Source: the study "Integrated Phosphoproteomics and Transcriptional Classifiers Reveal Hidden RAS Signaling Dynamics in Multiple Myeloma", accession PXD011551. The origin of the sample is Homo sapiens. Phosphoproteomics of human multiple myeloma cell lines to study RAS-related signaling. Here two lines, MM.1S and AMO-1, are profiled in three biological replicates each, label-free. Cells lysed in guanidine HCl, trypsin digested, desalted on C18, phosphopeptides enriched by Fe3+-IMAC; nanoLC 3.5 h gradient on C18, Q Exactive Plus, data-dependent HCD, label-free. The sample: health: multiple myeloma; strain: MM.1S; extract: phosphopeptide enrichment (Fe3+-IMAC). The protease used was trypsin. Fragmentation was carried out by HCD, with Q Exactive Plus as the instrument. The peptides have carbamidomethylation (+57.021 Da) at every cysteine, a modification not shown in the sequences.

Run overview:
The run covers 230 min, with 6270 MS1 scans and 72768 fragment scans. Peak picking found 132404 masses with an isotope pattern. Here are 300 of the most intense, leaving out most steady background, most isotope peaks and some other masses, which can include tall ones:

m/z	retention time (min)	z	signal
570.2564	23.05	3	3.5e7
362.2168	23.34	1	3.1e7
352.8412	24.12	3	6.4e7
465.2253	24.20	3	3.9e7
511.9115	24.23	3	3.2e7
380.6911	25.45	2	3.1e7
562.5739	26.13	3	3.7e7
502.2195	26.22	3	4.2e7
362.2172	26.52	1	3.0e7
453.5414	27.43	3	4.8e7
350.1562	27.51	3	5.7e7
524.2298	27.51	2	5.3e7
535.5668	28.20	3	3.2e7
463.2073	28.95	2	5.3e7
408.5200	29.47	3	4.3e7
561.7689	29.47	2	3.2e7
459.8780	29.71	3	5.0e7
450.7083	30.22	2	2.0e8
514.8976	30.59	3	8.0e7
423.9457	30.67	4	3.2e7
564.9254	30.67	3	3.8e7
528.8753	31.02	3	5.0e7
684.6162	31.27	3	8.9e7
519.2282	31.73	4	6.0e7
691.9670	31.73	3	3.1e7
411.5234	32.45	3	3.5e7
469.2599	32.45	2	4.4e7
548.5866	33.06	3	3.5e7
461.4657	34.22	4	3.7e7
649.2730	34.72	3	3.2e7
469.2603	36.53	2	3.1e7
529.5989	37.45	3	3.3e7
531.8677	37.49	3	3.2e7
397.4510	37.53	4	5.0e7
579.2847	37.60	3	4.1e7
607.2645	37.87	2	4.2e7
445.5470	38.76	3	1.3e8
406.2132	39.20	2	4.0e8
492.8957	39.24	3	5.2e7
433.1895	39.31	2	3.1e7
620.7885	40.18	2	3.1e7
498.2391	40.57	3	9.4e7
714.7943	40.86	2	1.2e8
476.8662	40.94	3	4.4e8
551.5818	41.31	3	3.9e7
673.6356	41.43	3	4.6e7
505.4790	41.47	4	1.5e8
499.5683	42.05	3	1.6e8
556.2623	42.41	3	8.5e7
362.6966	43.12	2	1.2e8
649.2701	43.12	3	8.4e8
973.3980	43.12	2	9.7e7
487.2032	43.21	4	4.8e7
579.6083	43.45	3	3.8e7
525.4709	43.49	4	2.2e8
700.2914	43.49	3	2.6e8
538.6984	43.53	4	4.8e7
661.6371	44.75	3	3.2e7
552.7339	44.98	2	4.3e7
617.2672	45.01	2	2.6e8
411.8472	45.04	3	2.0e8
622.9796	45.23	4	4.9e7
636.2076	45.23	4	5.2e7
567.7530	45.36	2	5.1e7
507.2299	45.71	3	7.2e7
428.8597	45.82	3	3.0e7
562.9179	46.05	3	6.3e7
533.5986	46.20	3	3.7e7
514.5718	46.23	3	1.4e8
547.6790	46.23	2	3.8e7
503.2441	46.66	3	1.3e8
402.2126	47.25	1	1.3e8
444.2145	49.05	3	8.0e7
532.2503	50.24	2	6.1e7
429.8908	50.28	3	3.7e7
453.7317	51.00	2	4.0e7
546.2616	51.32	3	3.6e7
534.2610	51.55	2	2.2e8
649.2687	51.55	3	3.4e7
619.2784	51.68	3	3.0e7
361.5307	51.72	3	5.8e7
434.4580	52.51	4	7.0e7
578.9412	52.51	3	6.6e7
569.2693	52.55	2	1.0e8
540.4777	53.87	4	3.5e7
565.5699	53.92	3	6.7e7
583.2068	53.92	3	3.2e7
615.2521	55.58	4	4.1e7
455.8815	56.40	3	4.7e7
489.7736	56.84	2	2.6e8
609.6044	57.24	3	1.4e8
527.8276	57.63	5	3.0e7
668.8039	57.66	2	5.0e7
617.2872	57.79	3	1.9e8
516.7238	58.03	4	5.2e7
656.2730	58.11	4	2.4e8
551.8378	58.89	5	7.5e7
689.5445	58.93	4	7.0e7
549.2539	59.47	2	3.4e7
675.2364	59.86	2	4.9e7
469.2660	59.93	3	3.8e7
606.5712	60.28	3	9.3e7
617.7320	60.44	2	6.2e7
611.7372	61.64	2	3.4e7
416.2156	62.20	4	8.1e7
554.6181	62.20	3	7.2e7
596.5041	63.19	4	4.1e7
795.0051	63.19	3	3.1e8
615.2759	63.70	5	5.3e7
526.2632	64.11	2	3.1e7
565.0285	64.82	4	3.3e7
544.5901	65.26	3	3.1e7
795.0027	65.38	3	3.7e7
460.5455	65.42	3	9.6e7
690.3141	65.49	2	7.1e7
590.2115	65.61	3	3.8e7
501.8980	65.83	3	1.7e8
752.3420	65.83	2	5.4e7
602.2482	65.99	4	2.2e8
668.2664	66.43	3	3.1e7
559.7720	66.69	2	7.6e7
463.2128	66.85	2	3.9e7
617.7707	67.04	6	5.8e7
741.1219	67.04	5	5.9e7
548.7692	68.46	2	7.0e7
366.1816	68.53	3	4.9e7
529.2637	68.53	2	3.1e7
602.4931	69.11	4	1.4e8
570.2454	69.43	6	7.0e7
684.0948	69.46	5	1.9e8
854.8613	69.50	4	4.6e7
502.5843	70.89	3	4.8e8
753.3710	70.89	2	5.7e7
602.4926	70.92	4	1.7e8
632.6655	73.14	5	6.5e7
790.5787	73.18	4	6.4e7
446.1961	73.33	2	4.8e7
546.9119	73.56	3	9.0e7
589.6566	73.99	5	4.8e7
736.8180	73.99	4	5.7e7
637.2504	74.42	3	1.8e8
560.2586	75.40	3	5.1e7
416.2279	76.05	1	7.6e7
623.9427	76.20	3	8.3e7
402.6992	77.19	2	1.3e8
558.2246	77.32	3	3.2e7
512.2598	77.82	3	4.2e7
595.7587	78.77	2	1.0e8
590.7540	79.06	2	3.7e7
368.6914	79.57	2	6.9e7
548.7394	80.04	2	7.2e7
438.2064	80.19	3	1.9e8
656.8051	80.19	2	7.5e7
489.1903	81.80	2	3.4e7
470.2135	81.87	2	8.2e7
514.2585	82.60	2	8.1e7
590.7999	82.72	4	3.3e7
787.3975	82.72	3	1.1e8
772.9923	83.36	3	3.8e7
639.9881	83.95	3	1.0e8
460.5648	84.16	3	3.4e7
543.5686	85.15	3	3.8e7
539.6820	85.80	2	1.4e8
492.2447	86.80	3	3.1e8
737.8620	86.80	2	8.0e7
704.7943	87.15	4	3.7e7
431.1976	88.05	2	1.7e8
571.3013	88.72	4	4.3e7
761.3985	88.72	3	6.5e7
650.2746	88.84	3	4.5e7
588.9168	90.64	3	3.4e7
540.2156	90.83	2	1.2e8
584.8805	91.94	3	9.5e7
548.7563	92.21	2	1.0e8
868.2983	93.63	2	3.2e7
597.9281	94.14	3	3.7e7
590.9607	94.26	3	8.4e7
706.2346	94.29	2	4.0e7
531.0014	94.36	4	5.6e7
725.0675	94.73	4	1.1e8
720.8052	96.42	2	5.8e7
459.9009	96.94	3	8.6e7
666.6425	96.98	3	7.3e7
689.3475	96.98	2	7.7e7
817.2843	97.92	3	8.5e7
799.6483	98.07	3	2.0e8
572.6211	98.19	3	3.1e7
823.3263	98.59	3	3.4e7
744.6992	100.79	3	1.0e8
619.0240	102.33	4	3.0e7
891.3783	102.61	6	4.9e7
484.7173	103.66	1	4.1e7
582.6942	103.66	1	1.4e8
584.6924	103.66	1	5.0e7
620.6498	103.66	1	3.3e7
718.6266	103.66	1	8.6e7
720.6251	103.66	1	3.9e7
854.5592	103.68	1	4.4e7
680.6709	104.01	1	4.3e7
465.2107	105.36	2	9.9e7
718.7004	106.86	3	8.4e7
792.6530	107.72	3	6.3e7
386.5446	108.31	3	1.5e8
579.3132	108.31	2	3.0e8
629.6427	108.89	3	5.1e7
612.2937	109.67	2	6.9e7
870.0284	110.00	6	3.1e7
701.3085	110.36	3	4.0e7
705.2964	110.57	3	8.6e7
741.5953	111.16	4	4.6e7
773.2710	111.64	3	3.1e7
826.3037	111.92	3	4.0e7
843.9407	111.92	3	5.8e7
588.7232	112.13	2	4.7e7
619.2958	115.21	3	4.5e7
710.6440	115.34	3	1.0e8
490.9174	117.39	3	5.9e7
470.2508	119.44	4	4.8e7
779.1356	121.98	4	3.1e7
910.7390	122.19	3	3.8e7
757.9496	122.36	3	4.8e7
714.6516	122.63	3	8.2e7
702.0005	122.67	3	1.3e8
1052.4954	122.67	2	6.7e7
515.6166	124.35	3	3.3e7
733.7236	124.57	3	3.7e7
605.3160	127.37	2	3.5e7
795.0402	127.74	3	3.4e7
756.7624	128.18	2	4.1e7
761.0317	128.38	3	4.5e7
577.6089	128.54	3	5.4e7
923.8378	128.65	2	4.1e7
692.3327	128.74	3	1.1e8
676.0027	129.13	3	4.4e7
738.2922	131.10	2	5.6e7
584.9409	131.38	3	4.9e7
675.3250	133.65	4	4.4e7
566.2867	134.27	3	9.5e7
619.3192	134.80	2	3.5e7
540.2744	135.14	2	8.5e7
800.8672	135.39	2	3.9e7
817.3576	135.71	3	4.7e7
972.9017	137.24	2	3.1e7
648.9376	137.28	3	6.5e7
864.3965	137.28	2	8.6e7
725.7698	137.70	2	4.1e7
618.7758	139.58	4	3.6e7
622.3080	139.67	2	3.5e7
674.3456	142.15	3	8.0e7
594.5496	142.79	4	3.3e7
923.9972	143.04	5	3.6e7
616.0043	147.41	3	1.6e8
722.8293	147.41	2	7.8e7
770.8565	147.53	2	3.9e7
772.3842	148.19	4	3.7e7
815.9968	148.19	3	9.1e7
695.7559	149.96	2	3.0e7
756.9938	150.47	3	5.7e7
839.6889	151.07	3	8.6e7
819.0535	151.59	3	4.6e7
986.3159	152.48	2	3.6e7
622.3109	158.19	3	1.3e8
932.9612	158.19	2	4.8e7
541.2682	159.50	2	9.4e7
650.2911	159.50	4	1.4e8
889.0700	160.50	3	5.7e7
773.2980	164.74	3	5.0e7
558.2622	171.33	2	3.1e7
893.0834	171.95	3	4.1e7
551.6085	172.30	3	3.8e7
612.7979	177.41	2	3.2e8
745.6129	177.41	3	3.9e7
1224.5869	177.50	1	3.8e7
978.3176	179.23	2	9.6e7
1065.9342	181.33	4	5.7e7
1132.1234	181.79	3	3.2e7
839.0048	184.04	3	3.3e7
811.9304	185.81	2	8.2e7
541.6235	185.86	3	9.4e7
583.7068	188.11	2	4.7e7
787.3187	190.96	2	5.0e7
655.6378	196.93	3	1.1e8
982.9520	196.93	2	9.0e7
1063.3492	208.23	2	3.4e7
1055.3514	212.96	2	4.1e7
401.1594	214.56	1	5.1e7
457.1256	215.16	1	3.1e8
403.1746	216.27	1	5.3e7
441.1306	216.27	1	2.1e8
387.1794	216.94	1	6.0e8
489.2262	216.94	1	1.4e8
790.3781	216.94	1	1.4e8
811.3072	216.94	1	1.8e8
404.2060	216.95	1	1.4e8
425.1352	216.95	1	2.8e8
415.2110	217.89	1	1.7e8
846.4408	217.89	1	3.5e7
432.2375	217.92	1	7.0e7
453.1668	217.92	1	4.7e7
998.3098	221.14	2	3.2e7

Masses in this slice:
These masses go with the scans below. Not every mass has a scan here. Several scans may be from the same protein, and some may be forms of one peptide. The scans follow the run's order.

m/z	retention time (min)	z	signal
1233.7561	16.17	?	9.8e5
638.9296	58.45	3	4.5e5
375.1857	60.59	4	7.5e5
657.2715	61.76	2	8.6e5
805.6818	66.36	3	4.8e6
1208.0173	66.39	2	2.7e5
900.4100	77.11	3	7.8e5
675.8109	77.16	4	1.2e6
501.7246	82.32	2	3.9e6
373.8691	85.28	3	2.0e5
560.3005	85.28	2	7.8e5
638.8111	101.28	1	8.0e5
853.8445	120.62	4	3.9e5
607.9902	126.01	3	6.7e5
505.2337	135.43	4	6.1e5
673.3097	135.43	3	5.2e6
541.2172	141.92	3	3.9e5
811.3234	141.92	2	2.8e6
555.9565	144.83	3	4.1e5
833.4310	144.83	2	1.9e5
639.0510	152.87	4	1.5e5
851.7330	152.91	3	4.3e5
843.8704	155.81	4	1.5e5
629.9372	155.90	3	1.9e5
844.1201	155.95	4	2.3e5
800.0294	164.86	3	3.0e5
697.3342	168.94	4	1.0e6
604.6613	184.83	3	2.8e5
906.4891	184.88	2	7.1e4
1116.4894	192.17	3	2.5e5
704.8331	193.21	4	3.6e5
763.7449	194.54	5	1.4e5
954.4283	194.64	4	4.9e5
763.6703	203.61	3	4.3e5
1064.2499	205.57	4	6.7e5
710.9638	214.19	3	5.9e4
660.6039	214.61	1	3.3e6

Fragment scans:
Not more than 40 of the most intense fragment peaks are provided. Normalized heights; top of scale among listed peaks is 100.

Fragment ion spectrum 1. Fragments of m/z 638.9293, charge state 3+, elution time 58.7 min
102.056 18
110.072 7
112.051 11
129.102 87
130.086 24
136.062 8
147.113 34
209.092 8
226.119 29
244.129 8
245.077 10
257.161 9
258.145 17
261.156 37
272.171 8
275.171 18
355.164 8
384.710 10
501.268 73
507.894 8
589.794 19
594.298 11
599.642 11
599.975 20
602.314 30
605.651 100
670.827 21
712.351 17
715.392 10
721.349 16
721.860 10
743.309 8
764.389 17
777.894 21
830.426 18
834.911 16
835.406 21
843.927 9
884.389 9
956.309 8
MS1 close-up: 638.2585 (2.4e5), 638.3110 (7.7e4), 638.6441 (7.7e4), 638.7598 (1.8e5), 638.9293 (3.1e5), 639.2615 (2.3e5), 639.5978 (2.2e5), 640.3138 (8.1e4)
Annotated peaks:
* 129.102 = y1-H2O
* 501.268 = y4
* 147.113 = y1
* 602.314 = y5
* 130.086 = y1-NH3
* 830.426 = y7
* 275.171 = y2
* 102.056 = E immonium
* 258.145 = y2-NH3
* 715.392 = y6
* 257.161 = y2-H2O
* 355.164 = internal-PEQ
* 743.309 = b7-H3PO4
* 956.309 = b8
Ranking:
  SRSS[+79.9663]NNDDEDLTPEQK [35%]
  SRS[+79.9663]SNNDDEDLTPEQK [30%]
  S[+79.9663]RSSNNDDEDLTPEQK [30%]
Same sequence; the site is what is uncertain.

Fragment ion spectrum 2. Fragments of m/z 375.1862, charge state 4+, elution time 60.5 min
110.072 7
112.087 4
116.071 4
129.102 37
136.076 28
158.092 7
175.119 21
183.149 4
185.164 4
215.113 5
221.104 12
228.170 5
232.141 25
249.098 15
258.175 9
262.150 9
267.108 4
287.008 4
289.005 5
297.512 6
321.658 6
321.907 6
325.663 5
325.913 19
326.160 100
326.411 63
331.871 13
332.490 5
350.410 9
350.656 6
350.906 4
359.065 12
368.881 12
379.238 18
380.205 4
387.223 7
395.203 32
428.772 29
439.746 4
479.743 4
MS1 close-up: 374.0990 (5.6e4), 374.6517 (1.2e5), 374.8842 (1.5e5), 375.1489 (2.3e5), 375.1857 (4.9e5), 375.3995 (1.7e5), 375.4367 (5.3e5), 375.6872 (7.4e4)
Annotated peaks:
* 395.203 = y3
* 136.076 = Y immonium
* 232.141 = y2
* 175.119 = y1
* 158.092 = y1-NH3
* 228.170 = b2
* 215.113 = y2-NH3
* 112.087 = R-NH3 immonium
* 479.743 = y9-H3PO4++
Ranking:
  VKVDGPRS[+79.9663]PSYGR [65%]
  VKVDGPRSPS[+79.9663]YGR [25%]
Same sequence; the site is what is uncertain.

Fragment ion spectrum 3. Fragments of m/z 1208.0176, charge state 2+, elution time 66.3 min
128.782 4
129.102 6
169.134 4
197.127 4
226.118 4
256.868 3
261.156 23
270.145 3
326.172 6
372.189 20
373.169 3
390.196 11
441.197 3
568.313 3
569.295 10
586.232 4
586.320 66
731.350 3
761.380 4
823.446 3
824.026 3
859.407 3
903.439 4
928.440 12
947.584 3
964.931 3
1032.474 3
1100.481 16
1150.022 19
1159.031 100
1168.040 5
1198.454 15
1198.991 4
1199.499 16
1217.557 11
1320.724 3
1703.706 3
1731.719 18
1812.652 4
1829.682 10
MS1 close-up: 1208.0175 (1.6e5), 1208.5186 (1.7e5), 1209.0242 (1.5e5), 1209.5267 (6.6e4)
Annotated peaks:
* 1159.031 = parent-H3PO4++
* 586.320 = y5
* 261.156 = y2
* 372.189 = y3-H2O
* 1731.719 = b17-H3PO4
* 1199.499 = parent-NH3++
* 1100.481 = b11-H3PO4
* 1198.454 = b11
* 928.440 = b9-H3PO4
* 390.196 = y3
* 1217.557 = y11
* 569.295 = y5-NH3
* 1829.682 = b17
* 129.102 = y1-H2O
* 169.134 = internal-PV-CO
* 1198.991 = parent-H2O++
* 903.439 = y8
* 197.127 = internal-PV
* 1812.652 = b17-NH3
* 859.407 = b8
* 1032.474 = y9
* 270.145 = b3-H2O
* 568.313 = y5-H2O
* 731.350 = b7
* 373.169 = y3-NH3
* 964.931 = y18-H3PO4++
Ranking:
  STVTGERQS[+79.9663]GDGQESTEPVENK [85%]
  something else [15%]

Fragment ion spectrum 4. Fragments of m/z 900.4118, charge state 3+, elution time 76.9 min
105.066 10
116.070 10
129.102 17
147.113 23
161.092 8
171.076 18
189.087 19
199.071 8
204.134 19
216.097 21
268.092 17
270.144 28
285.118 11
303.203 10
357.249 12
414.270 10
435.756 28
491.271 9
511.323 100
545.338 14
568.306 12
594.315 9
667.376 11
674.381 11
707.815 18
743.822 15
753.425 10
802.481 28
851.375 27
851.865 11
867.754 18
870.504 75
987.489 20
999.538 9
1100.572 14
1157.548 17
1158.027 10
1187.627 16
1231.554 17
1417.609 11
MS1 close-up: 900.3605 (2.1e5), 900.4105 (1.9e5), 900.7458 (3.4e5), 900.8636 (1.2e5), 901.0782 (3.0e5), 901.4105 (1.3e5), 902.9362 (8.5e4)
Against scan 3, the neutral mass is about 284.19 Da heavier. Shifted by that mass: scan 3's y2 to 545.338 (y5 here), y3 to 674.381 (y6 here), y5 to 870.504 (y8 here), y8 to 1187.627 (y11 here).
Annotated peaks:
* 870.504 = y8
* 435.756 = y8++
* 270.144 = b3-H2O
* 147.113 = y1
* 204.134 = y2
* 189.087 = b2
* 867.754 = parent-H3PO4+++
* 171.076 = b2-H2O
* 707.815 = b14-H3PO4++
* 129.102 = y1-H2O
* 1157.548 = y22-H3PO4++
* 1187.627 = y11
* 545.338 = y5
* 568.306 = internal-PVENK
* 674.381 = y6
* 667.376 = internal-PVENKV
* 303.203 = y3
* 414.270 = y4-NH3
* 491.271 = y9-H2O++
* 594.315 = y11++
* 999.538 = y9
* 161.092 = a2
Ranking:
  STVTGERQS[+79.9663]GDGQESTEPVENKVGK [70%]
  STVT[+79.9663]GERQSGDGQESTEPVENKVGK [20%]
Same sequence; the site is what is uncertain.

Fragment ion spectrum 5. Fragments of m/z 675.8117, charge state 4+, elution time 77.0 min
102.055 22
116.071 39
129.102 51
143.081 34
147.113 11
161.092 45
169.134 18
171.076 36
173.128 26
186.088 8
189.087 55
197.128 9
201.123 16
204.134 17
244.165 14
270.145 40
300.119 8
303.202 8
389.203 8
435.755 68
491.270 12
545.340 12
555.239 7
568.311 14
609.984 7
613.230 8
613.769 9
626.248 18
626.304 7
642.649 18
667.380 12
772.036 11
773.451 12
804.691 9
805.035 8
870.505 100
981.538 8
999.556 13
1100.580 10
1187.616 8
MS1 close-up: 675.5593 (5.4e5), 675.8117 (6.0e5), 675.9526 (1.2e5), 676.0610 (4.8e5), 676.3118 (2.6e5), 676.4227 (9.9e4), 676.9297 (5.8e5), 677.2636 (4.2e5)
Annotated peaks:
* 870.505 = y8
* 435.755 = y8++
* 189.087 = b2
* 129.102 = y1-H2O
* 161.092 = a2
* 270.145 = b3-H2O
* 171.076 = b2-H2O
* 173.128 = internal-TV-CO
* 102.055 = E immonium
* 169.134 = internal-PV-CO
* 204.134 = y2
* 201.123 = internal-TV
* 568.311 = internal-PVENK
* 667.380 = internal-PVENKV
* 491.270 = y9-H2O++
* 773.451 = y7
* 545.340 = y5
* 147.113 = y1
* 804.691 = y22+++
* 197.128 = internal-PV
* 1187.616 = y11
* 303.202 = y3
* 981.538 = y9-H2O
* 389.203 = b4
* 186.088 = internal-GQ
Ranking:
  STVTGERQS[+79.9663]GDGQESTEPVENKVGK with an M+1 precursor [80%]
  STVTGERQSGDGQES[+79.9663]TEPVENKVGK with an M+1 precursor [15%]
Same sequence; the site is what is uncertain.

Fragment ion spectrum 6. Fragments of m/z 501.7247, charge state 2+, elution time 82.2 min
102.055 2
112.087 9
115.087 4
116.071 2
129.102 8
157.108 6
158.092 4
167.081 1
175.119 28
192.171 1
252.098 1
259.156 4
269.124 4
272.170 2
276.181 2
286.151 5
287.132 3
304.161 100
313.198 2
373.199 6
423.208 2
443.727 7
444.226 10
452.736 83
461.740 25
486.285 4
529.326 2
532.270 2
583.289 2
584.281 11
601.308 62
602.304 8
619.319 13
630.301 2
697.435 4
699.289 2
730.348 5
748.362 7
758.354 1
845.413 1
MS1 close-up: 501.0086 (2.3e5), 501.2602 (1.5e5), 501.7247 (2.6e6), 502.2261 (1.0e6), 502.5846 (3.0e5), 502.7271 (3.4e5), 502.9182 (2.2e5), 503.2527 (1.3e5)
Annotated peaks:
* 304.161 = y2
* 452.736 = parent-H3PO4++
* 601.308 = b5-H3PO4
* 175.119 = y1
* 112.087 = R-NH3 immonium
* 748.362 = y6-H3PO4
* 373.199 = b3-H3PO4
* 157.108 = y1-H2O
* 286.151 = y2-H2O
* 730.348 = b6-H3PO4
* 486.285 = b4-H3PO4
* 158.092 = y1-NH3
* 287.132 = y2-NH3
* 276.181 = a2
* 102.055 = E immonium
* 699.289 = b5
* 532.270 = y4
Ranking:
  RFS[+79.9663]LDER [99%]

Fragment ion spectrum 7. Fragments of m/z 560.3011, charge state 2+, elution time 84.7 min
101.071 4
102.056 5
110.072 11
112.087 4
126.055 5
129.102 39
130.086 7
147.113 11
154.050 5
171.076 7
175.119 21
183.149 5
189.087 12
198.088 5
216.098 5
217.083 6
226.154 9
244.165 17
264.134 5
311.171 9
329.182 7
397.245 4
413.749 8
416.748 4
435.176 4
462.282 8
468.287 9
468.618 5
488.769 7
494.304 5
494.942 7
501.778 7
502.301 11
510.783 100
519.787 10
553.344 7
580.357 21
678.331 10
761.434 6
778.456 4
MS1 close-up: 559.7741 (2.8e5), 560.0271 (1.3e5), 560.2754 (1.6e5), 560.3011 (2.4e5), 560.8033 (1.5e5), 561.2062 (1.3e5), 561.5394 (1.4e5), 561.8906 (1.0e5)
Annotated peaks:
* 129.102 = y1-H2O
* 580.357 = y5-H3PO4
* 244.165 = y2
* 147.113 = y1
* 678.331 = y5
* 311.171 = b3-H2O
* 226.154 = y2-H2O
* 130.086 = y1-NH3
* 329.182 = b3
* 198.088 = b2-H2O
* 216.098 = b2
* 101.071 = a1
* 778.456 = b7-H3PO4
* 112.087 = R-NH3 immonium
* 435.176 = internal-PRT[+79.9663]
Ranking:
  QSLIPRT[+79.9663]PK [99%]

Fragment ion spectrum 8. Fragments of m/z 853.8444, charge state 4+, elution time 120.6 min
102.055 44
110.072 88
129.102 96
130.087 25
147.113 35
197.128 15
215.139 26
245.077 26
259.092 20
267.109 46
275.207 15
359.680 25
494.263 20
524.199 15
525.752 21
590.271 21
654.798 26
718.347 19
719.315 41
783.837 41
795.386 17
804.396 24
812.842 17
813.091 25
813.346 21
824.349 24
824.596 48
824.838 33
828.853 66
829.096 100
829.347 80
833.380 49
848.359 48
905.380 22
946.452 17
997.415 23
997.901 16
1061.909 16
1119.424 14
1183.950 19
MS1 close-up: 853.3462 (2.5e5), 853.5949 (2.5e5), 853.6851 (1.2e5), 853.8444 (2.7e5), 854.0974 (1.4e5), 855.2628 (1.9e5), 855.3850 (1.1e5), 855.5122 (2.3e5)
Annotated peaks:
* 129.102 = y1-H2O
* 110.072 = H immonium
* 828.853 = parent-H3PO4++++
* 833.380 = y7
* 848.359 = b13++
* 267.109 = b2
* 102.055 = E immonium
* 783.837 = b12++
* 719.315 = b11++
* 147.113 = y1
* 245.077 = internal-DE
* 654.798 = b10++
* 130.087 = y1-NH3
* 359.680 = y6++
* 905.380 = b14++
* 525.752 = b8++
* 590.271 = b9++
* 494.263 = y4
* 259.092 = internal-EE
* 718.347 = y6
* 1183.950 = b19-H3PO4++
Ranking:
  HEEQQRELEEEEENS[+79.9663]DEDELDSHTM[+15.9949]VK with an M+2 precursor [98%]

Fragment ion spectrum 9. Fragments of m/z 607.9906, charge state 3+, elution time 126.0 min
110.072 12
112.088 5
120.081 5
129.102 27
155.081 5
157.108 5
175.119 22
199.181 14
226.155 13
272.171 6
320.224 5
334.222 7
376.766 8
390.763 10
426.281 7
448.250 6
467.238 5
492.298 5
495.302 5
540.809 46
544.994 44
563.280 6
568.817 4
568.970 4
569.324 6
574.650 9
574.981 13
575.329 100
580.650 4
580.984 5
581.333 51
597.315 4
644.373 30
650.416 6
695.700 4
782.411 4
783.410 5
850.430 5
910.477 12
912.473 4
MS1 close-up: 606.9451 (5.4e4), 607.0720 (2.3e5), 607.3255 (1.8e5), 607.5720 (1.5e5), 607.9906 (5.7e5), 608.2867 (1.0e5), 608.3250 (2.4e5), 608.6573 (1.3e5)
Annotated peaks:
* 575.329 = parent-H3PO4+++
* 540.809 = b9-H3PO4++
* 644.373 = y6
* 175.119 = y1
* 390.763 = b6++
* 426.281 = b7++
* 334.222 = b5++
* 448.250 = y4
* 157.108 = b2++
* 112.088 = R-NH3 immonium
Ranking:
  RRQILIACS[+79.9663]PVSSVR [99%]

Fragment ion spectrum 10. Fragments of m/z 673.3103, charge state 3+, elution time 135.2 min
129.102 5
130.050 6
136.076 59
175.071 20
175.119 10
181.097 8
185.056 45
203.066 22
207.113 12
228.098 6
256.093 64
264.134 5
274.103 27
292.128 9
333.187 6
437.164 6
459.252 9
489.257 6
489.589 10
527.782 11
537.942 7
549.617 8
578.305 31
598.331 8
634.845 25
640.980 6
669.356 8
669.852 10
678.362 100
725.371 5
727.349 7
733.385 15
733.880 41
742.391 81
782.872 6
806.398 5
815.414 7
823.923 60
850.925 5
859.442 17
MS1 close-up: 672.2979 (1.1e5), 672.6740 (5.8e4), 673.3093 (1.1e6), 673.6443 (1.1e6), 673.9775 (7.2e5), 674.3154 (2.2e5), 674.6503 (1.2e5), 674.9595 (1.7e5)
Annotated peaks:
* 678.362 = y12-H3PO4++
* 742.391 = y13-H3PO4++
* 256.093 = b3-H2O
* 823.923 = y14-H3PO4++
* 136.076 = Y immonium
* 185.056 = b2-H2O
* 578.305 = y10-H3PO4++
* 274.103 = b3
* 634.845 = y11-H3PO4++
* 203.066 = b2
* 175.071 = a2
* 859.442 = y15-H3PO4++
* 527.782 = y9-H3PO4++
* 175.119 = y1
* 292.128 = internal-YQ
* 459.252 = y8-H3PO4++
* 598.331 = y6-H3PO4
* 727.349 = y12++
* 333.187 = y3
* 437.164 = b4
* 782.872 = y13-NH3++
* 264.134 = internal-YQ-CO
Ranking:
  DSAYQSITHYRPVS[+79.9663]ASR [90%]
  DSAYQSITHYRPVSAS[+79.9663]R [5%]
Same sequence; the site is what is uncertain.

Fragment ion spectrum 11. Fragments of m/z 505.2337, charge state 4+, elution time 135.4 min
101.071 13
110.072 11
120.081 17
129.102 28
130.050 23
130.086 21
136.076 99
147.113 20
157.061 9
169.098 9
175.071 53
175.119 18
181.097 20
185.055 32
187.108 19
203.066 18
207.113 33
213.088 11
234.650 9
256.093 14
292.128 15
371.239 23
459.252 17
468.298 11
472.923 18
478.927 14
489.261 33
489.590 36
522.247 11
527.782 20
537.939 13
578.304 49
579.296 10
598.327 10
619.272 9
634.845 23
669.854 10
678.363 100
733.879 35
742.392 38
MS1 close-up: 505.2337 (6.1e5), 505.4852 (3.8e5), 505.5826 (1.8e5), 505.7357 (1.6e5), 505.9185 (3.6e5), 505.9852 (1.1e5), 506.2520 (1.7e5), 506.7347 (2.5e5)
Annotated peaks:
* 678.363 = y12-H3PO4++
* 136.076 = Y immonium
* 175.071 = a2
* 578.304 = y10-H3PO4++
* 742.392 = y13-H3PO4++
* 185.055 = b2-H2O
* 634.845 = y11-H3PO4++
* 527.782 = y9-H3PO4++
* 203.066 = b2
* 175.119 = y1
* 459.252 = y8-H3PO4++
* 292.128 = internal-YQ
* 256.093 = b3-H2O
* 101.071 = Q immonium
* 110.072 = H immonium
* 598.327 = y6-H3PO4
Ranking:
  DSAYQSITHYRPVS[+79.9663]ASR [60%]
  DSAYQSITHYRPVSAS[+79.9663]R [40%]
Same sequence; the site is what is uncertain.

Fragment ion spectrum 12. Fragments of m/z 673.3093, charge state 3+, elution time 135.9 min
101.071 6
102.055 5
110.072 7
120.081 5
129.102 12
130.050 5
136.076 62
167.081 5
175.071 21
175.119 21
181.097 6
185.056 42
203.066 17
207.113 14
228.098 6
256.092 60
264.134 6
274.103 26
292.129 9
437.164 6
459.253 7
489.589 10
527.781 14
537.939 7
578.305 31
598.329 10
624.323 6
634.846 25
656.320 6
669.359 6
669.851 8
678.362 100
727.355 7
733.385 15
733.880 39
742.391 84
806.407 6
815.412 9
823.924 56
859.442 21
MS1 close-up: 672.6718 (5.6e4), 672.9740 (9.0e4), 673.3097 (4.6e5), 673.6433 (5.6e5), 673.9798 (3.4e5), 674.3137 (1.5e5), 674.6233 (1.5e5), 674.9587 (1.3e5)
The same precursor as scan 10. Recurring here: that scan's b2, b3, b4, y1 and y12++.
Annotated peaks:
* 678.362 = y12-H3PO4++
* 742.391 = y13-H3PO4++
* 136.076 = Y immonium
* 256.092 = b3-H2O
* 823.924 = y14-H3PO4++
* 185.056 = b2-H2O
* 578.305 = y10-H3PO4++
* 274.103 = b3
* 634.846 = y11-H3PO4++
* 175.119 = y1
* 859.442 = y15-H3PO4++
* 175.071 = a2
* 203.066 = b2
* 527.781 = y9-H3PO4++
* 598.329 = y6-H3PO4
* 292.129 = internal-YQ
* 459.253 = y8-H3PO4++
* 110.072 = H immonium
* 727.355 = y12++
* 437.164 = b4
* 101.071 = Q immonium
* 264.134 = internal-YQ-CO
Ranking:
  DSAYQSITHYRPVS[+79.9663]ASR [60%]
  DSAYQSITHYRPVSAS[+79.9663]R [40%]
Same sequence; the site is what is uncertain.

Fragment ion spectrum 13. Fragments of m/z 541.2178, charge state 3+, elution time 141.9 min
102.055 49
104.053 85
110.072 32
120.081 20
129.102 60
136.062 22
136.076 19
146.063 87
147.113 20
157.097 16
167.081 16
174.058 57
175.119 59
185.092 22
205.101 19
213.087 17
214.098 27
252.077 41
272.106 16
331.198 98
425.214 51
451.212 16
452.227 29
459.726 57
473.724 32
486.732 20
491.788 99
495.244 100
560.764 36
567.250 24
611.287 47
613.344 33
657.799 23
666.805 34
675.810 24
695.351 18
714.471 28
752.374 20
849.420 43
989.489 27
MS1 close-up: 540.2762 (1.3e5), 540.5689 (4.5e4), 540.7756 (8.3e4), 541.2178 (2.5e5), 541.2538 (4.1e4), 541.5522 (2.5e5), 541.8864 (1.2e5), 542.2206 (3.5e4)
Annotated peaks:
* 495.244 = y9-H3PO4++
* 146.063 = a1
* 104.053 = M immonium
* 175.119 = y1
* 174.058 = b1
* 459.726 = y8-H3PO4++
* 425.214 = y7++
* 102.055 = E immonium
* 611.287 = y11-H3PO4++
* 849.420 = y7
* 560.764 = y10-H3PO4++
* 452.227 = y3
* 989.489 = y9-H3PO4
* 675.810 = y12-H3PO4++
* 567.250 = y4
* 752.374 = y6
* 136.076 = Y immonium
* 695.351 = y5
Ranking:
  [+42.0106]-METMAS[+79.9663]PGKDNYR [99%]

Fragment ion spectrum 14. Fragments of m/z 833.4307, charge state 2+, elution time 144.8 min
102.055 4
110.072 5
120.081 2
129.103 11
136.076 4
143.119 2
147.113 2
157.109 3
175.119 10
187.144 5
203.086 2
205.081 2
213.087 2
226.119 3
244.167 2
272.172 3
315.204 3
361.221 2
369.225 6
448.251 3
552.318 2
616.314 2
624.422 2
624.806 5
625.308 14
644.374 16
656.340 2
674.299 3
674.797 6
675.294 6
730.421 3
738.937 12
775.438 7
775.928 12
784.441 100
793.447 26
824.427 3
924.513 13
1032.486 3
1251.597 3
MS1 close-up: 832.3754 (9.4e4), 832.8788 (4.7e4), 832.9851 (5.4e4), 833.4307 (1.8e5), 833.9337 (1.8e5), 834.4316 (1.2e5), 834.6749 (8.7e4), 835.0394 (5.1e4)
Against scan 9, the neutral mass is about 156.10 Da lighter. Recurring here: scan 9's y1, y4 and y6.
Annotated peaks:
* 784.441 = parent-H3PO4++
* 644.374 = y6
* 924.513 = b8-H3PO4
* 175.119 = y1
* 824.427 = parent-H2O++
* 157.109 = y1-H2O
* 448.251 = y4
* 624.422 = b5
* 361.221 = y3
Ranking:
  RQILIACS[+79.9663]PVSSVR [90%]

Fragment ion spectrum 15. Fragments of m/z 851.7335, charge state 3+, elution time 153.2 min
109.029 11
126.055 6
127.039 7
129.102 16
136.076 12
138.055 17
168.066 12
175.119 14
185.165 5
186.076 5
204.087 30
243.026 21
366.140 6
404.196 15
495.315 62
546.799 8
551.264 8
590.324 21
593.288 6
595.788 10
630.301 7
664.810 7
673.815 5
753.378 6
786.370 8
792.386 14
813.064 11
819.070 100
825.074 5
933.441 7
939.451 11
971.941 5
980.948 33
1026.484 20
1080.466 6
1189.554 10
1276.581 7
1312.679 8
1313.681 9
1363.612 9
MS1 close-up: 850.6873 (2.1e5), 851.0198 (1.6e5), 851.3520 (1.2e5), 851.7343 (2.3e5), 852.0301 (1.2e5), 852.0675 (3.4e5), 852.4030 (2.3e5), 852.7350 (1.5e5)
Annotated peaks:
* 819.070 = parent-H3PO4+++
* 495.315 = b4-H3PO4
* 980.948 = y19++
* 590.324 = y5
* 1026.484 = y9
* 792.386 = y7
* 175.119 = y1
* 136.076 = Y immonium
* 939.451 = y8
* 595.788 = b11++
* 1189.554 = y10
* 1363.612 = y12
* 551.264 = b10-H2O++
* 546.799 = b11-H3PO4++
* 1276.581 = y11
* 933.441 = b18-H3PO4++
* 630.301 = b12-H2O++
* 593.288 = b4
* 971.941 = y19-H2O++
* 673.815 = b13-H2O++
Ranking:
  RRLS[+79.9663]PPSSSAASSYSFSDLNSTR [90%]

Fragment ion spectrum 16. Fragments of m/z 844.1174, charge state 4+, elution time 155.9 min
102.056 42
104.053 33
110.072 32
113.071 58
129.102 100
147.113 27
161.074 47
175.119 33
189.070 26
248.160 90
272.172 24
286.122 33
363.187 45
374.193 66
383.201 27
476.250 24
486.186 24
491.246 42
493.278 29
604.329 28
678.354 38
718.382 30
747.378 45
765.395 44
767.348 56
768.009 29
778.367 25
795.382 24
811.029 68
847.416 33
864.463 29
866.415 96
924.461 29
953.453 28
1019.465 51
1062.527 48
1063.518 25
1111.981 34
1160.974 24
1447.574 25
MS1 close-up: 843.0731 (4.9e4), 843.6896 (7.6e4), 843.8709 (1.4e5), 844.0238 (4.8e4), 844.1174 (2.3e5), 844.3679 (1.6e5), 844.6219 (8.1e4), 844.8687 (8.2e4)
Annotated peaks:
* 129.102 = y1-H2O
* 866.415 = b9
* 248.160 = y2
* 1019.465 = y9
* 161.074 = a2
* 363.187 = y3
* 491.246 = y4
* 102.056 = E immonium
* 1111.981 = y21-H3PO4++
* 847.416 = y7
* 286.122 = b3
* 104.053 = M immonium
* 493.278 = internal-PPGLQ
* 953.453 = b10
* 604.329 = y5
* 147.113 = y1
* 189.070 = b2
* 1447.574 = y13-H3PO4
* 1160.974 = y21++
Ranking:
  GMPPGLQGQSVSSGSSEIKS[+79.9663]DDEGDENLQDTK with an M+1 precursor [30%]
  GMPPGLQGQSVSSGS[+79.9663]SEIKSDDEGDENLQDTK with an M+1 precursor [20%]
  GMPPGLQGQSVSSGSS[+79.9663]EIKSDDEGDENLQDTK with an M+1 precursor [15%]
  GMPPGLQGQSVSS[+79.9663]GSSEIKSDDEGDENLQDTK with an M+1 precursor [15%]
  something else [20%]
Same sequence; the site is what is uncertain.

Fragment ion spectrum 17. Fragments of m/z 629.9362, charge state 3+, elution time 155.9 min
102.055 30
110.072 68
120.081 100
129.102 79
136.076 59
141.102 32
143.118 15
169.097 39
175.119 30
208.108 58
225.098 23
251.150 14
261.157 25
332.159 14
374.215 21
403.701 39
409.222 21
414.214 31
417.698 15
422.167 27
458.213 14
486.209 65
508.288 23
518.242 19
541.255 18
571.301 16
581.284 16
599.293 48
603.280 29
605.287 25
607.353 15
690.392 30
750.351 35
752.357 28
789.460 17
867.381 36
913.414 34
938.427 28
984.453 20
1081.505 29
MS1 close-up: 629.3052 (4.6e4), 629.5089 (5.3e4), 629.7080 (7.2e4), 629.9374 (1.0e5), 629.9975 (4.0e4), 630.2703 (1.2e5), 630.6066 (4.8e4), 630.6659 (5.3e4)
Annotated peaks:
* 120.081 = F immonium
* 129.102 = y1-H2O
* 110.072 = H immonium
* 486.209 = b5
* 599.293 = b6
* 867.381 = y7
* 102.055 = E immonium
* 938.427 = y8
* 752.357 = y6
* 261.157 = y2
* 605.287 = y5
* 225.098 = b2
* 518.242 = y9++
* 581.284 = b6-H2O
* 571.301 = a6
* 458.213 = a5
Ranking:
  HSGGFLSS[+79.9663]PADFSQENK [75%]
  HSGGFLS[+79.9663]SPADFSQENK [20%]
Same sequence; the site is what is uncertain.

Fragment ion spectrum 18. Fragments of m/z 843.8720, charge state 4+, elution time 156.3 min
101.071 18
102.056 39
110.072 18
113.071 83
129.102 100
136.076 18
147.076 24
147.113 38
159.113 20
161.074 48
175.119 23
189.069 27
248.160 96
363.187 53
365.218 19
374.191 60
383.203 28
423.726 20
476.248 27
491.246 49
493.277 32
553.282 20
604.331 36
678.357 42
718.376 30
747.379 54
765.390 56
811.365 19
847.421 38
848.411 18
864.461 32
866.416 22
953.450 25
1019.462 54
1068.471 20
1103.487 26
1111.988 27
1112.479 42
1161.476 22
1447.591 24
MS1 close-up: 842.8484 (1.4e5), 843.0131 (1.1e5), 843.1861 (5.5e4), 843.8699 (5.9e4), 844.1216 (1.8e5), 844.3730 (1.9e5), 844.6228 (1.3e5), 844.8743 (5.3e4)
Annotated peaks:
* 129.102 = y1-H2O
* 248.160 = y2
* 1019.462 = y9
* 363.187 = y3
* 491.246 = y4
* 161.074 = a2
* 102.056 = E immonium
* 847.421 = y7
* 147.113 = y1
* 604.331 = y5
* 493.277 = internal-PPGLQ
* 718.376 = y6
* 189.069 = b2
* 1111.988 = y21-H3PO4++
* 953.450 = b10
* 1447.591 = y13-H3PO4
* 866.416 = b9
* 1068.471 = y20-H3PO4++
* 553.282 = b6
* 365.218 = internal-PPGL
* 848.411 = b9-H2O
* 101.071 = Q immonium
Ranking:
  GMPPGLQGQSVSSGSSEIKS[+79.9663]DDEGDENLQDTK [30%]
  GMPPGLQGQSVSSGS[+79.9663]SEIKSDDEGDENLQDTK [20%]
  GMPPGLQGQSVSSGSS[+79.9663]EIKSDDEGDENLQDTK [20%]
  GMPPGLQGQSVSS[+79.9663]GSSEIKSDDEGDENLQDTK [15%]
  something else [15%]
Same sequence; the site is what is uncertain.

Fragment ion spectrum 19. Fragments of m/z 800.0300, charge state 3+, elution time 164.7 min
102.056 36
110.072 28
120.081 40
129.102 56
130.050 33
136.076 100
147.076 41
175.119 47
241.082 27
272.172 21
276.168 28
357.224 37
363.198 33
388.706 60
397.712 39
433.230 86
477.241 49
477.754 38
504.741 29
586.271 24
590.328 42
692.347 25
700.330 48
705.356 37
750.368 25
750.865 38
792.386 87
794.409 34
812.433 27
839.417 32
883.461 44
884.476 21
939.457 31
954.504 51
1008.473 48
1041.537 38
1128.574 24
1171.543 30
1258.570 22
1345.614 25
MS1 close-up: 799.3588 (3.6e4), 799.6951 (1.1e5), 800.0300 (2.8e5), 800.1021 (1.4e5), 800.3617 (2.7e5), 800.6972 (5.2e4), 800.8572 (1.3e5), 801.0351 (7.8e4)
Annotated peaks:
* 136.076 = Y immonium
* 792.386 = y7
* 433.230 = b9-H2O++
* 954.504 = b10
* 477.241 = y4
* 1008.473 = y9-H3PO4
* 175.119 = y1
* 883.461 = b9
* 590.328 = y5
* 120.081 = F immonium
* 397.712 = b8-H2O++
* 1041.537 = b11
* 477.754 = b10++
* 705.356 = y6
* 357.224 = b3
* 794.409 = b8-H2O
* 363.198 = y3
* 939.457 = y8
* 1171.543 = y10-H3PO4
* 504.741 = y9-H3PO4++
* 276.168 = y2
* 812.433 = b8
* 1345.614 = y12-H3PO4
* 1128.574 = b12
* 586.271 = y10-H3PO4++
* 1258.570 = y11-H3PO4
Ranking:
  RLSPPSSSAASSYS[+79.9663]FSDLNSTR with an M+1 precursor [99%]

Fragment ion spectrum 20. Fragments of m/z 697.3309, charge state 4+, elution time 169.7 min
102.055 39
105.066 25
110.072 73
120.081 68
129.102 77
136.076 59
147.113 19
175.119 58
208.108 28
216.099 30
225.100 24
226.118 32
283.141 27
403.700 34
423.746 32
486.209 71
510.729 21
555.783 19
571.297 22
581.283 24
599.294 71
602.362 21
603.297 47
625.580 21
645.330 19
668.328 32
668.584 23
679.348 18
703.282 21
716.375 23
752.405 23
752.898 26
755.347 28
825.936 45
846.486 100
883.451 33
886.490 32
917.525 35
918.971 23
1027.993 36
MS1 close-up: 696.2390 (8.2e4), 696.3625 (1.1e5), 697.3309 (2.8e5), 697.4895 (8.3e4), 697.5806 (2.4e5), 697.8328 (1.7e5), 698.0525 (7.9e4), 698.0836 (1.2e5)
Annotated peaks:
* 846.486 = y7
* 110.072 = H immonium
* 486.209 = b5
* 599.294 = b6
* 120.081 = F immonium
* 175.119 = y1
* 825.936 = y14++
* 102.055 = E immonium
* 917.525 = y8
* 883.451 = y15++
* 668.328 = b7-H2O
* 423.746 = y7++
* 216.099 = internal-SQ
* 755.347 = b8-H3PO4
* 225.100 = b2
* 581.283 = b6-H2O
* 752.405 = y13++
* 918.971 = y16++
* 571.297 = a6
* 602.362 = y5
* 645.330 = y17+++
Ranking:
  HSGGFLSS[+79.9663]PADFSQENKAPFEAVKR [85%]
  HSGGFLS[+79.9663]SPADFSQENKAPFEAVKR [15%]
Same sequence; the site is what is uncertain.

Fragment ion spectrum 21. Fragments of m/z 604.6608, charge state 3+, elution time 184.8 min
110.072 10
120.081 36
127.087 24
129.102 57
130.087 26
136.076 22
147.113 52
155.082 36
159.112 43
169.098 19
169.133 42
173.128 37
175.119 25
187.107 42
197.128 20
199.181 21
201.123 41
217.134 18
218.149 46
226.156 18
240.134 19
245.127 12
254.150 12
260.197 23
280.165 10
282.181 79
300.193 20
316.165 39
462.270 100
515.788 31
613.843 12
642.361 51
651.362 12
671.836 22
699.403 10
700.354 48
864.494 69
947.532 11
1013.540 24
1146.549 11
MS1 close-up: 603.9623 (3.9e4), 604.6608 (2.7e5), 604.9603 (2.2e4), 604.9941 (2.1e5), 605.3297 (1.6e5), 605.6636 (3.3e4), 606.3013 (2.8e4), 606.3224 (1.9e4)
Annotated peaks:
* 282.181 = b3-H2O
* 864.494 = y7
* 129.102 = y1-H2O
* 147.113 = y1
* 700.354 = y12++
* 159.112 = a2
* 187.107 = b2
* 130.087 = y1-NH3
* 260.197 = y2
* 671.836 = y11++
* 300.193 = b3
* 169.098 = b2-H2O
* 254.150 = internal-GPV
* 651.362 = y12-H3PO4++
* 1146.549 = y9
* 947.532 = y8-H3PO4
* 110.072 = H immonium
Ranking:
  VSLLGPVTT[+79.9663]PEHQLLK [90%]
  VSLLGPVT[+79.9663]TPEHQLLK [5%]
Same sequence; the site is what is uncertain.

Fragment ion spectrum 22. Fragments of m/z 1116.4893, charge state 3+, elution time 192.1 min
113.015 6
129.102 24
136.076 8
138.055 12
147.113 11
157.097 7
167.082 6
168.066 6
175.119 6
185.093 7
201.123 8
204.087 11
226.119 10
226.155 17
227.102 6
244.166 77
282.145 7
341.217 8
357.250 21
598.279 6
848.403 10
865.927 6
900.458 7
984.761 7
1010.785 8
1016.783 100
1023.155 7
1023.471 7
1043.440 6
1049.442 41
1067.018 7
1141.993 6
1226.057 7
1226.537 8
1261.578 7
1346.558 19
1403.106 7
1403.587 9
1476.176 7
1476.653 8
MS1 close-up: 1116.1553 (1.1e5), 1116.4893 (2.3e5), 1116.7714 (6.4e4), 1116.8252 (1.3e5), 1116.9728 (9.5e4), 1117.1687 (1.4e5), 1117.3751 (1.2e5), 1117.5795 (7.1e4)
Annotated peaks:
* 244.166 = y2
* 1049.442 = y29+++
* 129.102 = y1-H2O
* 357.250 = y3
* 226.155 = y2-H2O
* 147.113 = y1
* 848.403 = y15++
* 136.076 = Y immonium
* 201.123 = b2
* 282.145 = internal-SPP
Ranking:
  LSPPSSSAAS[+79.9663]SYSFSDLNSTRGDADMYDLPK with an M+1 precursor [20%]
  LSPPSSSAASSYS[+79.9663]FSDLNSTRGDADMYDLPK with an M+1 precursor [20%]
  LSPPSSSAASS[+79.9663]YSFSDLNSTRGDADMYDLPK with an M+1 precursor [15%]
  LSPPSSSAASSYSFS[+79.9663]DLNSTRGDADMYDLPK with an M+1 precursor [15%]
  something else [30%]
Same sequence; the site is what is uncertain.

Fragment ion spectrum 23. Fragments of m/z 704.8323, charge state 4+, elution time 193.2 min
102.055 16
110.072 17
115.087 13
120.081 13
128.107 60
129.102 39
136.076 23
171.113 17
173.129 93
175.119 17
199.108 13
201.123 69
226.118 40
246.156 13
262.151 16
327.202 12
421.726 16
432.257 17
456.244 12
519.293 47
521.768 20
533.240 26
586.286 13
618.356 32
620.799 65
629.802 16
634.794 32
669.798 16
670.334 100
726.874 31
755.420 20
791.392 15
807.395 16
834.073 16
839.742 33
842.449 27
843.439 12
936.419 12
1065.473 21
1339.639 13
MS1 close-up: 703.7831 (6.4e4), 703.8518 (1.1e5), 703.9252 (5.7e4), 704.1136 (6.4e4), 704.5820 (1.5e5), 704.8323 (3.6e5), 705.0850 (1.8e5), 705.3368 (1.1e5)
Annotated peaks:
* 670.334 = y13-H3PO4++
* 173.129 = a2
* 201.123 = b2
* 620.799 = y12-H3PO4++
* 519.293 = y5
* 618.356 = y6
* 726.874 = y14-H3PO4++
* 842.449 = y8
* 136.076 = Y immonium
* 755.420 = y7
* 521.768 = y10++
* 175.119 = y1
* 171.113 = internal-GI
* 432.257 = y4
* 110.072 = H immonium
* 262.151 = y2
* 421.726 = y8++
* 102.055 = E immonium
* 791.392 = y15-H3PO4++
* 586.286 = y11++
* 199.108 = internal-TP
* 327.202 = internal-PTK
* 456.244 = internal-PTKE
Ranking:
  VTPTKESYTEEIVS[+79.9663]EAESHVSGISR with an M+1 precursor [99%]

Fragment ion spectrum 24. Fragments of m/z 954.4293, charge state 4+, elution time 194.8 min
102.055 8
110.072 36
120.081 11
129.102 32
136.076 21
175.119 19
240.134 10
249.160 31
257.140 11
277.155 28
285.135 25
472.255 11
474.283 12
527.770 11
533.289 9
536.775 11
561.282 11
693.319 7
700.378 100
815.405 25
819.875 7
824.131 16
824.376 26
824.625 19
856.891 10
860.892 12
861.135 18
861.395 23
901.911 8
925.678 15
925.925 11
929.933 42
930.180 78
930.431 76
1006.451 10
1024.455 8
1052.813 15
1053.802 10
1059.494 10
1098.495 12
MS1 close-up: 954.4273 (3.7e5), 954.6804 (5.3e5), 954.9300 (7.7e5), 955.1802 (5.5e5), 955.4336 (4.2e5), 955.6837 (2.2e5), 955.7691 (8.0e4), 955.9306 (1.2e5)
Annotated peaks:
* 700.378 = y5
* 930.180 = parent-H3PO4++++ isotope
* 930.431 = parent-H3PO4++++ 2nd isotope
* 929.933 = parent-H3PO4++++
* 110.072 = H immonium
* 249.160 = a2
* 277.155 = b2
* 815.405 = y6
* 285.135 = internal-FH
* 136.076 = Y immonium
* 175.119 = y1
* 474.283 = y3
* 536.775 = y8++
* 257.140 = internal-FH-CO
* 527.770 = y8-H2O++
* 472.255 = y7++
* 120.081 = F immonium
* 561.282 = b4
* 1059.494 = b17++
* 533.289 = a4
* 102.055 = E immonium
* 693.319 = y11-H3PO4++
Ranking:
  LYFHSDTCLPLRPQEMEVDS[+79.9663]EDEKDPEWLR [85%]
  something else [15%]

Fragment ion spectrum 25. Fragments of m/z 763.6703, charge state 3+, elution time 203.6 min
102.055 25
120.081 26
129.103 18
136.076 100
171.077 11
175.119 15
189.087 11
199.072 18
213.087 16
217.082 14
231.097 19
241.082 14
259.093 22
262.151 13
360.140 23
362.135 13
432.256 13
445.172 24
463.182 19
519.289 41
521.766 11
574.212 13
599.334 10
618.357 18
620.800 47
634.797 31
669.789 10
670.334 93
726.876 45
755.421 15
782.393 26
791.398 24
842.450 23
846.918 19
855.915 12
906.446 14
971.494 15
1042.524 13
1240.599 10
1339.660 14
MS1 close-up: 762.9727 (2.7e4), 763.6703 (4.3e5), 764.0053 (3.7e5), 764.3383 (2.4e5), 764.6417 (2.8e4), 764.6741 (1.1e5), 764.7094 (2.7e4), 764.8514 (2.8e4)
Annotated peaks:
* 136.076 = Y immonium
* 670.334 = y13-H3PO4++
* 620.800 = y12-H3PO4++
* 726.876 = y14-H3PO4++
* 519.289 = y5
* 102.055 = a1
* 791.398 = y15-H3PO4++
* 842.450 = y8
* 360.140 = internal-TEE
* 259.093 = internal-EE
* 463.182 = b4-H2O
* 231.097 = internal-TE
* 618.357 = y6
* 199.072 = b2-H2O
* 213.087 = internal-TE-H2O
* 755.421 = y7
* 971.494 = y9
* 175.119 = y1
* 1339.660 = y13-H3PO4
* 906.446 = y17-H3PO4++
* 217.082 = b2
* 241.082 = internal-EE-H2O
* 262.151 = y2
* 432.256 = y4
* 362.135 = b3-H2O
* 1042.524 = y10
* 855.915 = y16-H3PO4++
* 189.087 = a2
* 521.766 = y10++
* 1240.599 = y12-H3PO4
* 669.789 = y12++
Ranking:
  ESYTEEIVS[+79.9663]EAESHVSGISR [99%]

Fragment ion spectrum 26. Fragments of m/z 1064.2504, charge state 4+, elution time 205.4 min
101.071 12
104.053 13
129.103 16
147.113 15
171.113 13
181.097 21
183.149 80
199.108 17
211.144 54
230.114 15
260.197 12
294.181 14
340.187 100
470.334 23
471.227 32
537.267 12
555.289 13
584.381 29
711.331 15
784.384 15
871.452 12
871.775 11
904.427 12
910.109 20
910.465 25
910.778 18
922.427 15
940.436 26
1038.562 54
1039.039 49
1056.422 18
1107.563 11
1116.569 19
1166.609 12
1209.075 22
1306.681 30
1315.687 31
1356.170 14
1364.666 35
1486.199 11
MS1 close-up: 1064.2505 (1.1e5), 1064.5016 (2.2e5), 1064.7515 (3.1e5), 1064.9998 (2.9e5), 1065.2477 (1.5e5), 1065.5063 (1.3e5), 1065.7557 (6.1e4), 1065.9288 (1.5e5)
Annotated peaks:
* 340.187 = internal-PIE
* 1364.666 = y25++
* 471.227 = internal-PIEM
* 1315.687 = y25-H3PO4++
* 584.381 = y5
* 470.334 = y4
* 1209.075 = y22++
* 910.109 = y25+++
* 1116.569 = y21-H3PO4++
* 1056.422 = b10
* 129.103 = y1-H2O
* 147.113 = y1
* 1356.170 = y25-NH3++
* 104.053 = M immonium
* 260.197 = y2
* 101.071 = Q immonium
* 1166.609 = y11
* 1486.199 = y27-NH3++
Ranking:
  SSS[+79.9663]PTSSLTQPIEMPTLSSS[+79.9663]PTEERPTVGPGQQDNPLLK [20%]
  SSSPTS[+79.9663]SLTQPIEMPTLSSS[+79.9663]PTEERPTVGPGQQDNPLLK [5%]
  SSSPTSS[+79.9663]LTQPIEMPTLSSS[+79.9663]PTEERPTVGPGQQDNPLLK [5%]
  something else [70%]
Same sequence; the site is what is uncertain.

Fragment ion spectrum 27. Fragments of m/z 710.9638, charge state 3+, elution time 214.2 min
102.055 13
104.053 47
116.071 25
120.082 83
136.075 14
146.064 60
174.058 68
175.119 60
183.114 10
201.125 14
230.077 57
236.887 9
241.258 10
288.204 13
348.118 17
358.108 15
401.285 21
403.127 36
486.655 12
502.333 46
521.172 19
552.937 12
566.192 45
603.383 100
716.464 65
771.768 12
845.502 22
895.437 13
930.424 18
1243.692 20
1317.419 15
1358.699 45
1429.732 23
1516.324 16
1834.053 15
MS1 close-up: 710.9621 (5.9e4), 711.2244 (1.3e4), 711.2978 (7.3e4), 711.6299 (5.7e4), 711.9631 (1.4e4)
Annotated peaks:
* 603.383 = y5
* 716.464 = y6
* 175.119 = y1
* 230.077 = internal-DN
* 104.053 = M immonium
* 502.333 = y4
* 1358.699 = y12-H3PO4
* 1429.732 = y13-H3PO4
* 845.502 = y7
* 401.285 = y3
* 1243.692 = y11-H3PO4
* 1317.419 = b11-H3PO4
* 136.075 = Y immonium
* 288.204 = y2
* 102.055 = E immonium
Ranking:
  MDNY[+79.9663]ADLS[+79.9663]DTELTTLLR [60%]
  MDNYADLS[+79.9663]DT[+79.9663]ELTTLLR [20%]
  MDNY[+79.9663]ADLSDT[+79.9663]ELTTLLR [15%]
Same sequence; the site is what is uncertain.

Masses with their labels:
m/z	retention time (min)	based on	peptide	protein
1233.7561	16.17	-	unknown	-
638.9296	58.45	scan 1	SRSS[+79.9663]NNDDEDLTPEQK (site uncertain)	TCF4 (or a close relative)
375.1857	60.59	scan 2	VKVDGPRS[+79.9663]PSYGR (site uncertain)	SRSF1
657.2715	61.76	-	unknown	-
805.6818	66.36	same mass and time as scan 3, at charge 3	STVTGERQS[+79.9663]GDGQESTEPVENK	CASC3
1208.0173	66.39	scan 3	STVTGERQS[+79.9663]GDGQESTEPVENK	CASC3
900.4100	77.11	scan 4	STVTGERQS[+79.9663]GDGQESTEPVENKVGK (site uncertain)	CASC3
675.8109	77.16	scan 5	STVTGERQS[+79.9663]GDGQESTEPVENKVGK with an M+1 precursor (site uncertain)	CASC3
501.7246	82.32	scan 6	RFS[+79.9663]LDER	KDM3B
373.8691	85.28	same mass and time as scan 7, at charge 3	QSLIPRT[+79.9663]PK	DNTTIP2
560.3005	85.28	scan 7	QSLIPRT[+79.9663]PK	DNTTIP2
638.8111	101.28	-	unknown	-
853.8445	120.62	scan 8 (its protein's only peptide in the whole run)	HEEQQRELEEEEENS[+79.9663]DEDELDSHTM[+15.9949]VK with an M+2 precursor	STK3 (rests on one peptide)
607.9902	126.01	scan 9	RRQILIACS[+79.9663]PVSSVR	DNTTIP2
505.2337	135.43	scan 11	DSAYQSITHYRPVS[+79.9663]ASR (site uncertain)	EMD
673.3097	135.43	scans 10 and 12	DSAYQSITHYRPVS[+79.9663]ASR (site uncertain)	EMD
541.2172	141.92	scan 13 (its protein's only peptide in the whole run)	[+42.0106]-METMAS[+79.9663]PGKDNYR	KPNA6 (rests on one peptide)
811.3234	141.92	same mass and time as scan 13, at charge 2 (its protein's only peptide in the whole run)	[+42.0106]-METMAS[+79.9663]PGKDNYR	KPNA6 (rests on one peptide)
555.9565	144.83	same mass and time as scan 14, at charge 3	RQILIACS[+79.9663]PVSSVR	DNTTIP2
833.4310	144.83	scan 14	RQILIACS[+79.9663]PVSSVR	DNTTIP2
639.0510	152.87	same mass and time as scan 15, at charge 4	RRLS[+79.9663]PPSSSAASSYSFSDLNSTR	EMD
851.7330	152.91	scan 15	RRLS[+79.9663]PPSSSAASSYSFSDLNSTR	EMD
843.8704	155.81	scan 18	GMPPGLQGQSVSSGSSEIKS[+79.9663]DDEGDENLQDTK (site uncertain)	TCF4 (or a close relative)
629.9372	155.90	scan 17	HSGGFLSS[+79.9663]PADFSQENK (site uncertain)	KDM3B
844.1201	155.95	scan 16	GMPPGLQGQSVSSGSSEIKS[+79.9663]DDEGDENLQDTK with an M+1 precursor (only a guess)	TCF4 (or a close relative), if the peptide is right
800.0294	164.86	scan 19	RLSPPSSSAASSYS[+79.9663]FSDLNSTR with an M+1 precursor	EMD
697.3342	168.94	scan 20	HSGGFLSS[+79.9663]PADFSQENKAPFEAVKR (site uncertain)	KDM3B
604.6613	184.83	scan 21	VSLLGPVTT[+79.9663]PEHQLLK (site uncertain)	RACGAP1
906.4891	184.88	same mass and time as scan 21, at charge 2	VSLLGPVTT[+79.9663]PEHQLLK (site uncertain)	RACGAP1
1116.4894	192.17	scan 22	LSPPSSSAAS[+79.9663]SYSFSDLNSTRGDADMYDLPK with an M+1 precursor (only a guess)	EMD, if the peptide is right
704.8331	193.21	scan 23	VTPTKESYTEEIVS[+79.9663]EAESHVSGISR with an M+1 precursor	DNTTIP2
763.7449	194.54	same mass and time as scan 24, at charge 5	LYFHSDTCLPLRPQEMEVDS[+79.9663]EDEKDPEWLR	SUZ12
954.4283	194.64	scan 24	LYFHSDTCLPLRPQEMEVDS[+79.9663]EDEKDPEWLR	SUZ12
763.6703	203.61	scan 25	ESYTEEIVS[+79.9663]EAESHVSGISR	DNTTIP2
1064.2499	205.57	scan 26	SSS[+79.9663]PTSSLTQPIEMPTLSSS[+79.9663]PTEERPTVGPGQQDNPLLK (only a guess)	KDM3B, if the peptide is right
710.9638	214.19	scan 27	MDNY[+79.9663]ADLS[+79.9663]DTELTTLLR (site uncertain)	EMD
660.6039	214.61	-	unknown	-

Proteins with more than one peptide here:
- Scans 1 and 18: 2 peptides of Isoform SEF2-1A of Transcription factor 4 (TCF4, P15884-2). These scans cover residues 336-367 and 387-402 of its 511 residues. Each could also come from a close relative. Scan 16 may belong here too.
- Scans 3, 4 and 5: 2 peptides of Protein CASC3 (CASC3, O15234). These scans cover residues 140-164 of its 703 residues.
- Scans 6, 17 and 20: 3 peptides of Lysine-specific demethylase 3B (KDM3B, Q7LBC6). These scans cover residues 772-802 of its 1761 residues. Scan 26 may belong here too.
- Scans 7, 9, 14, 23 and 25: 5 peptides of Deoxynucleotidyltransferase terminal-interacting protein 2 (DNTTIP2, Q5QJE6). These scans cover residues 55-63, 109-123 and 128-152 of its 756 residues.
- Scans 10, 11, 12, 15, 19 and 27: 4 peptides of Emerin (EMD, P50402). These scans cover residues 1-17, 46-68 and 158-174 of its 254 residues. Scan 22 may belong here too.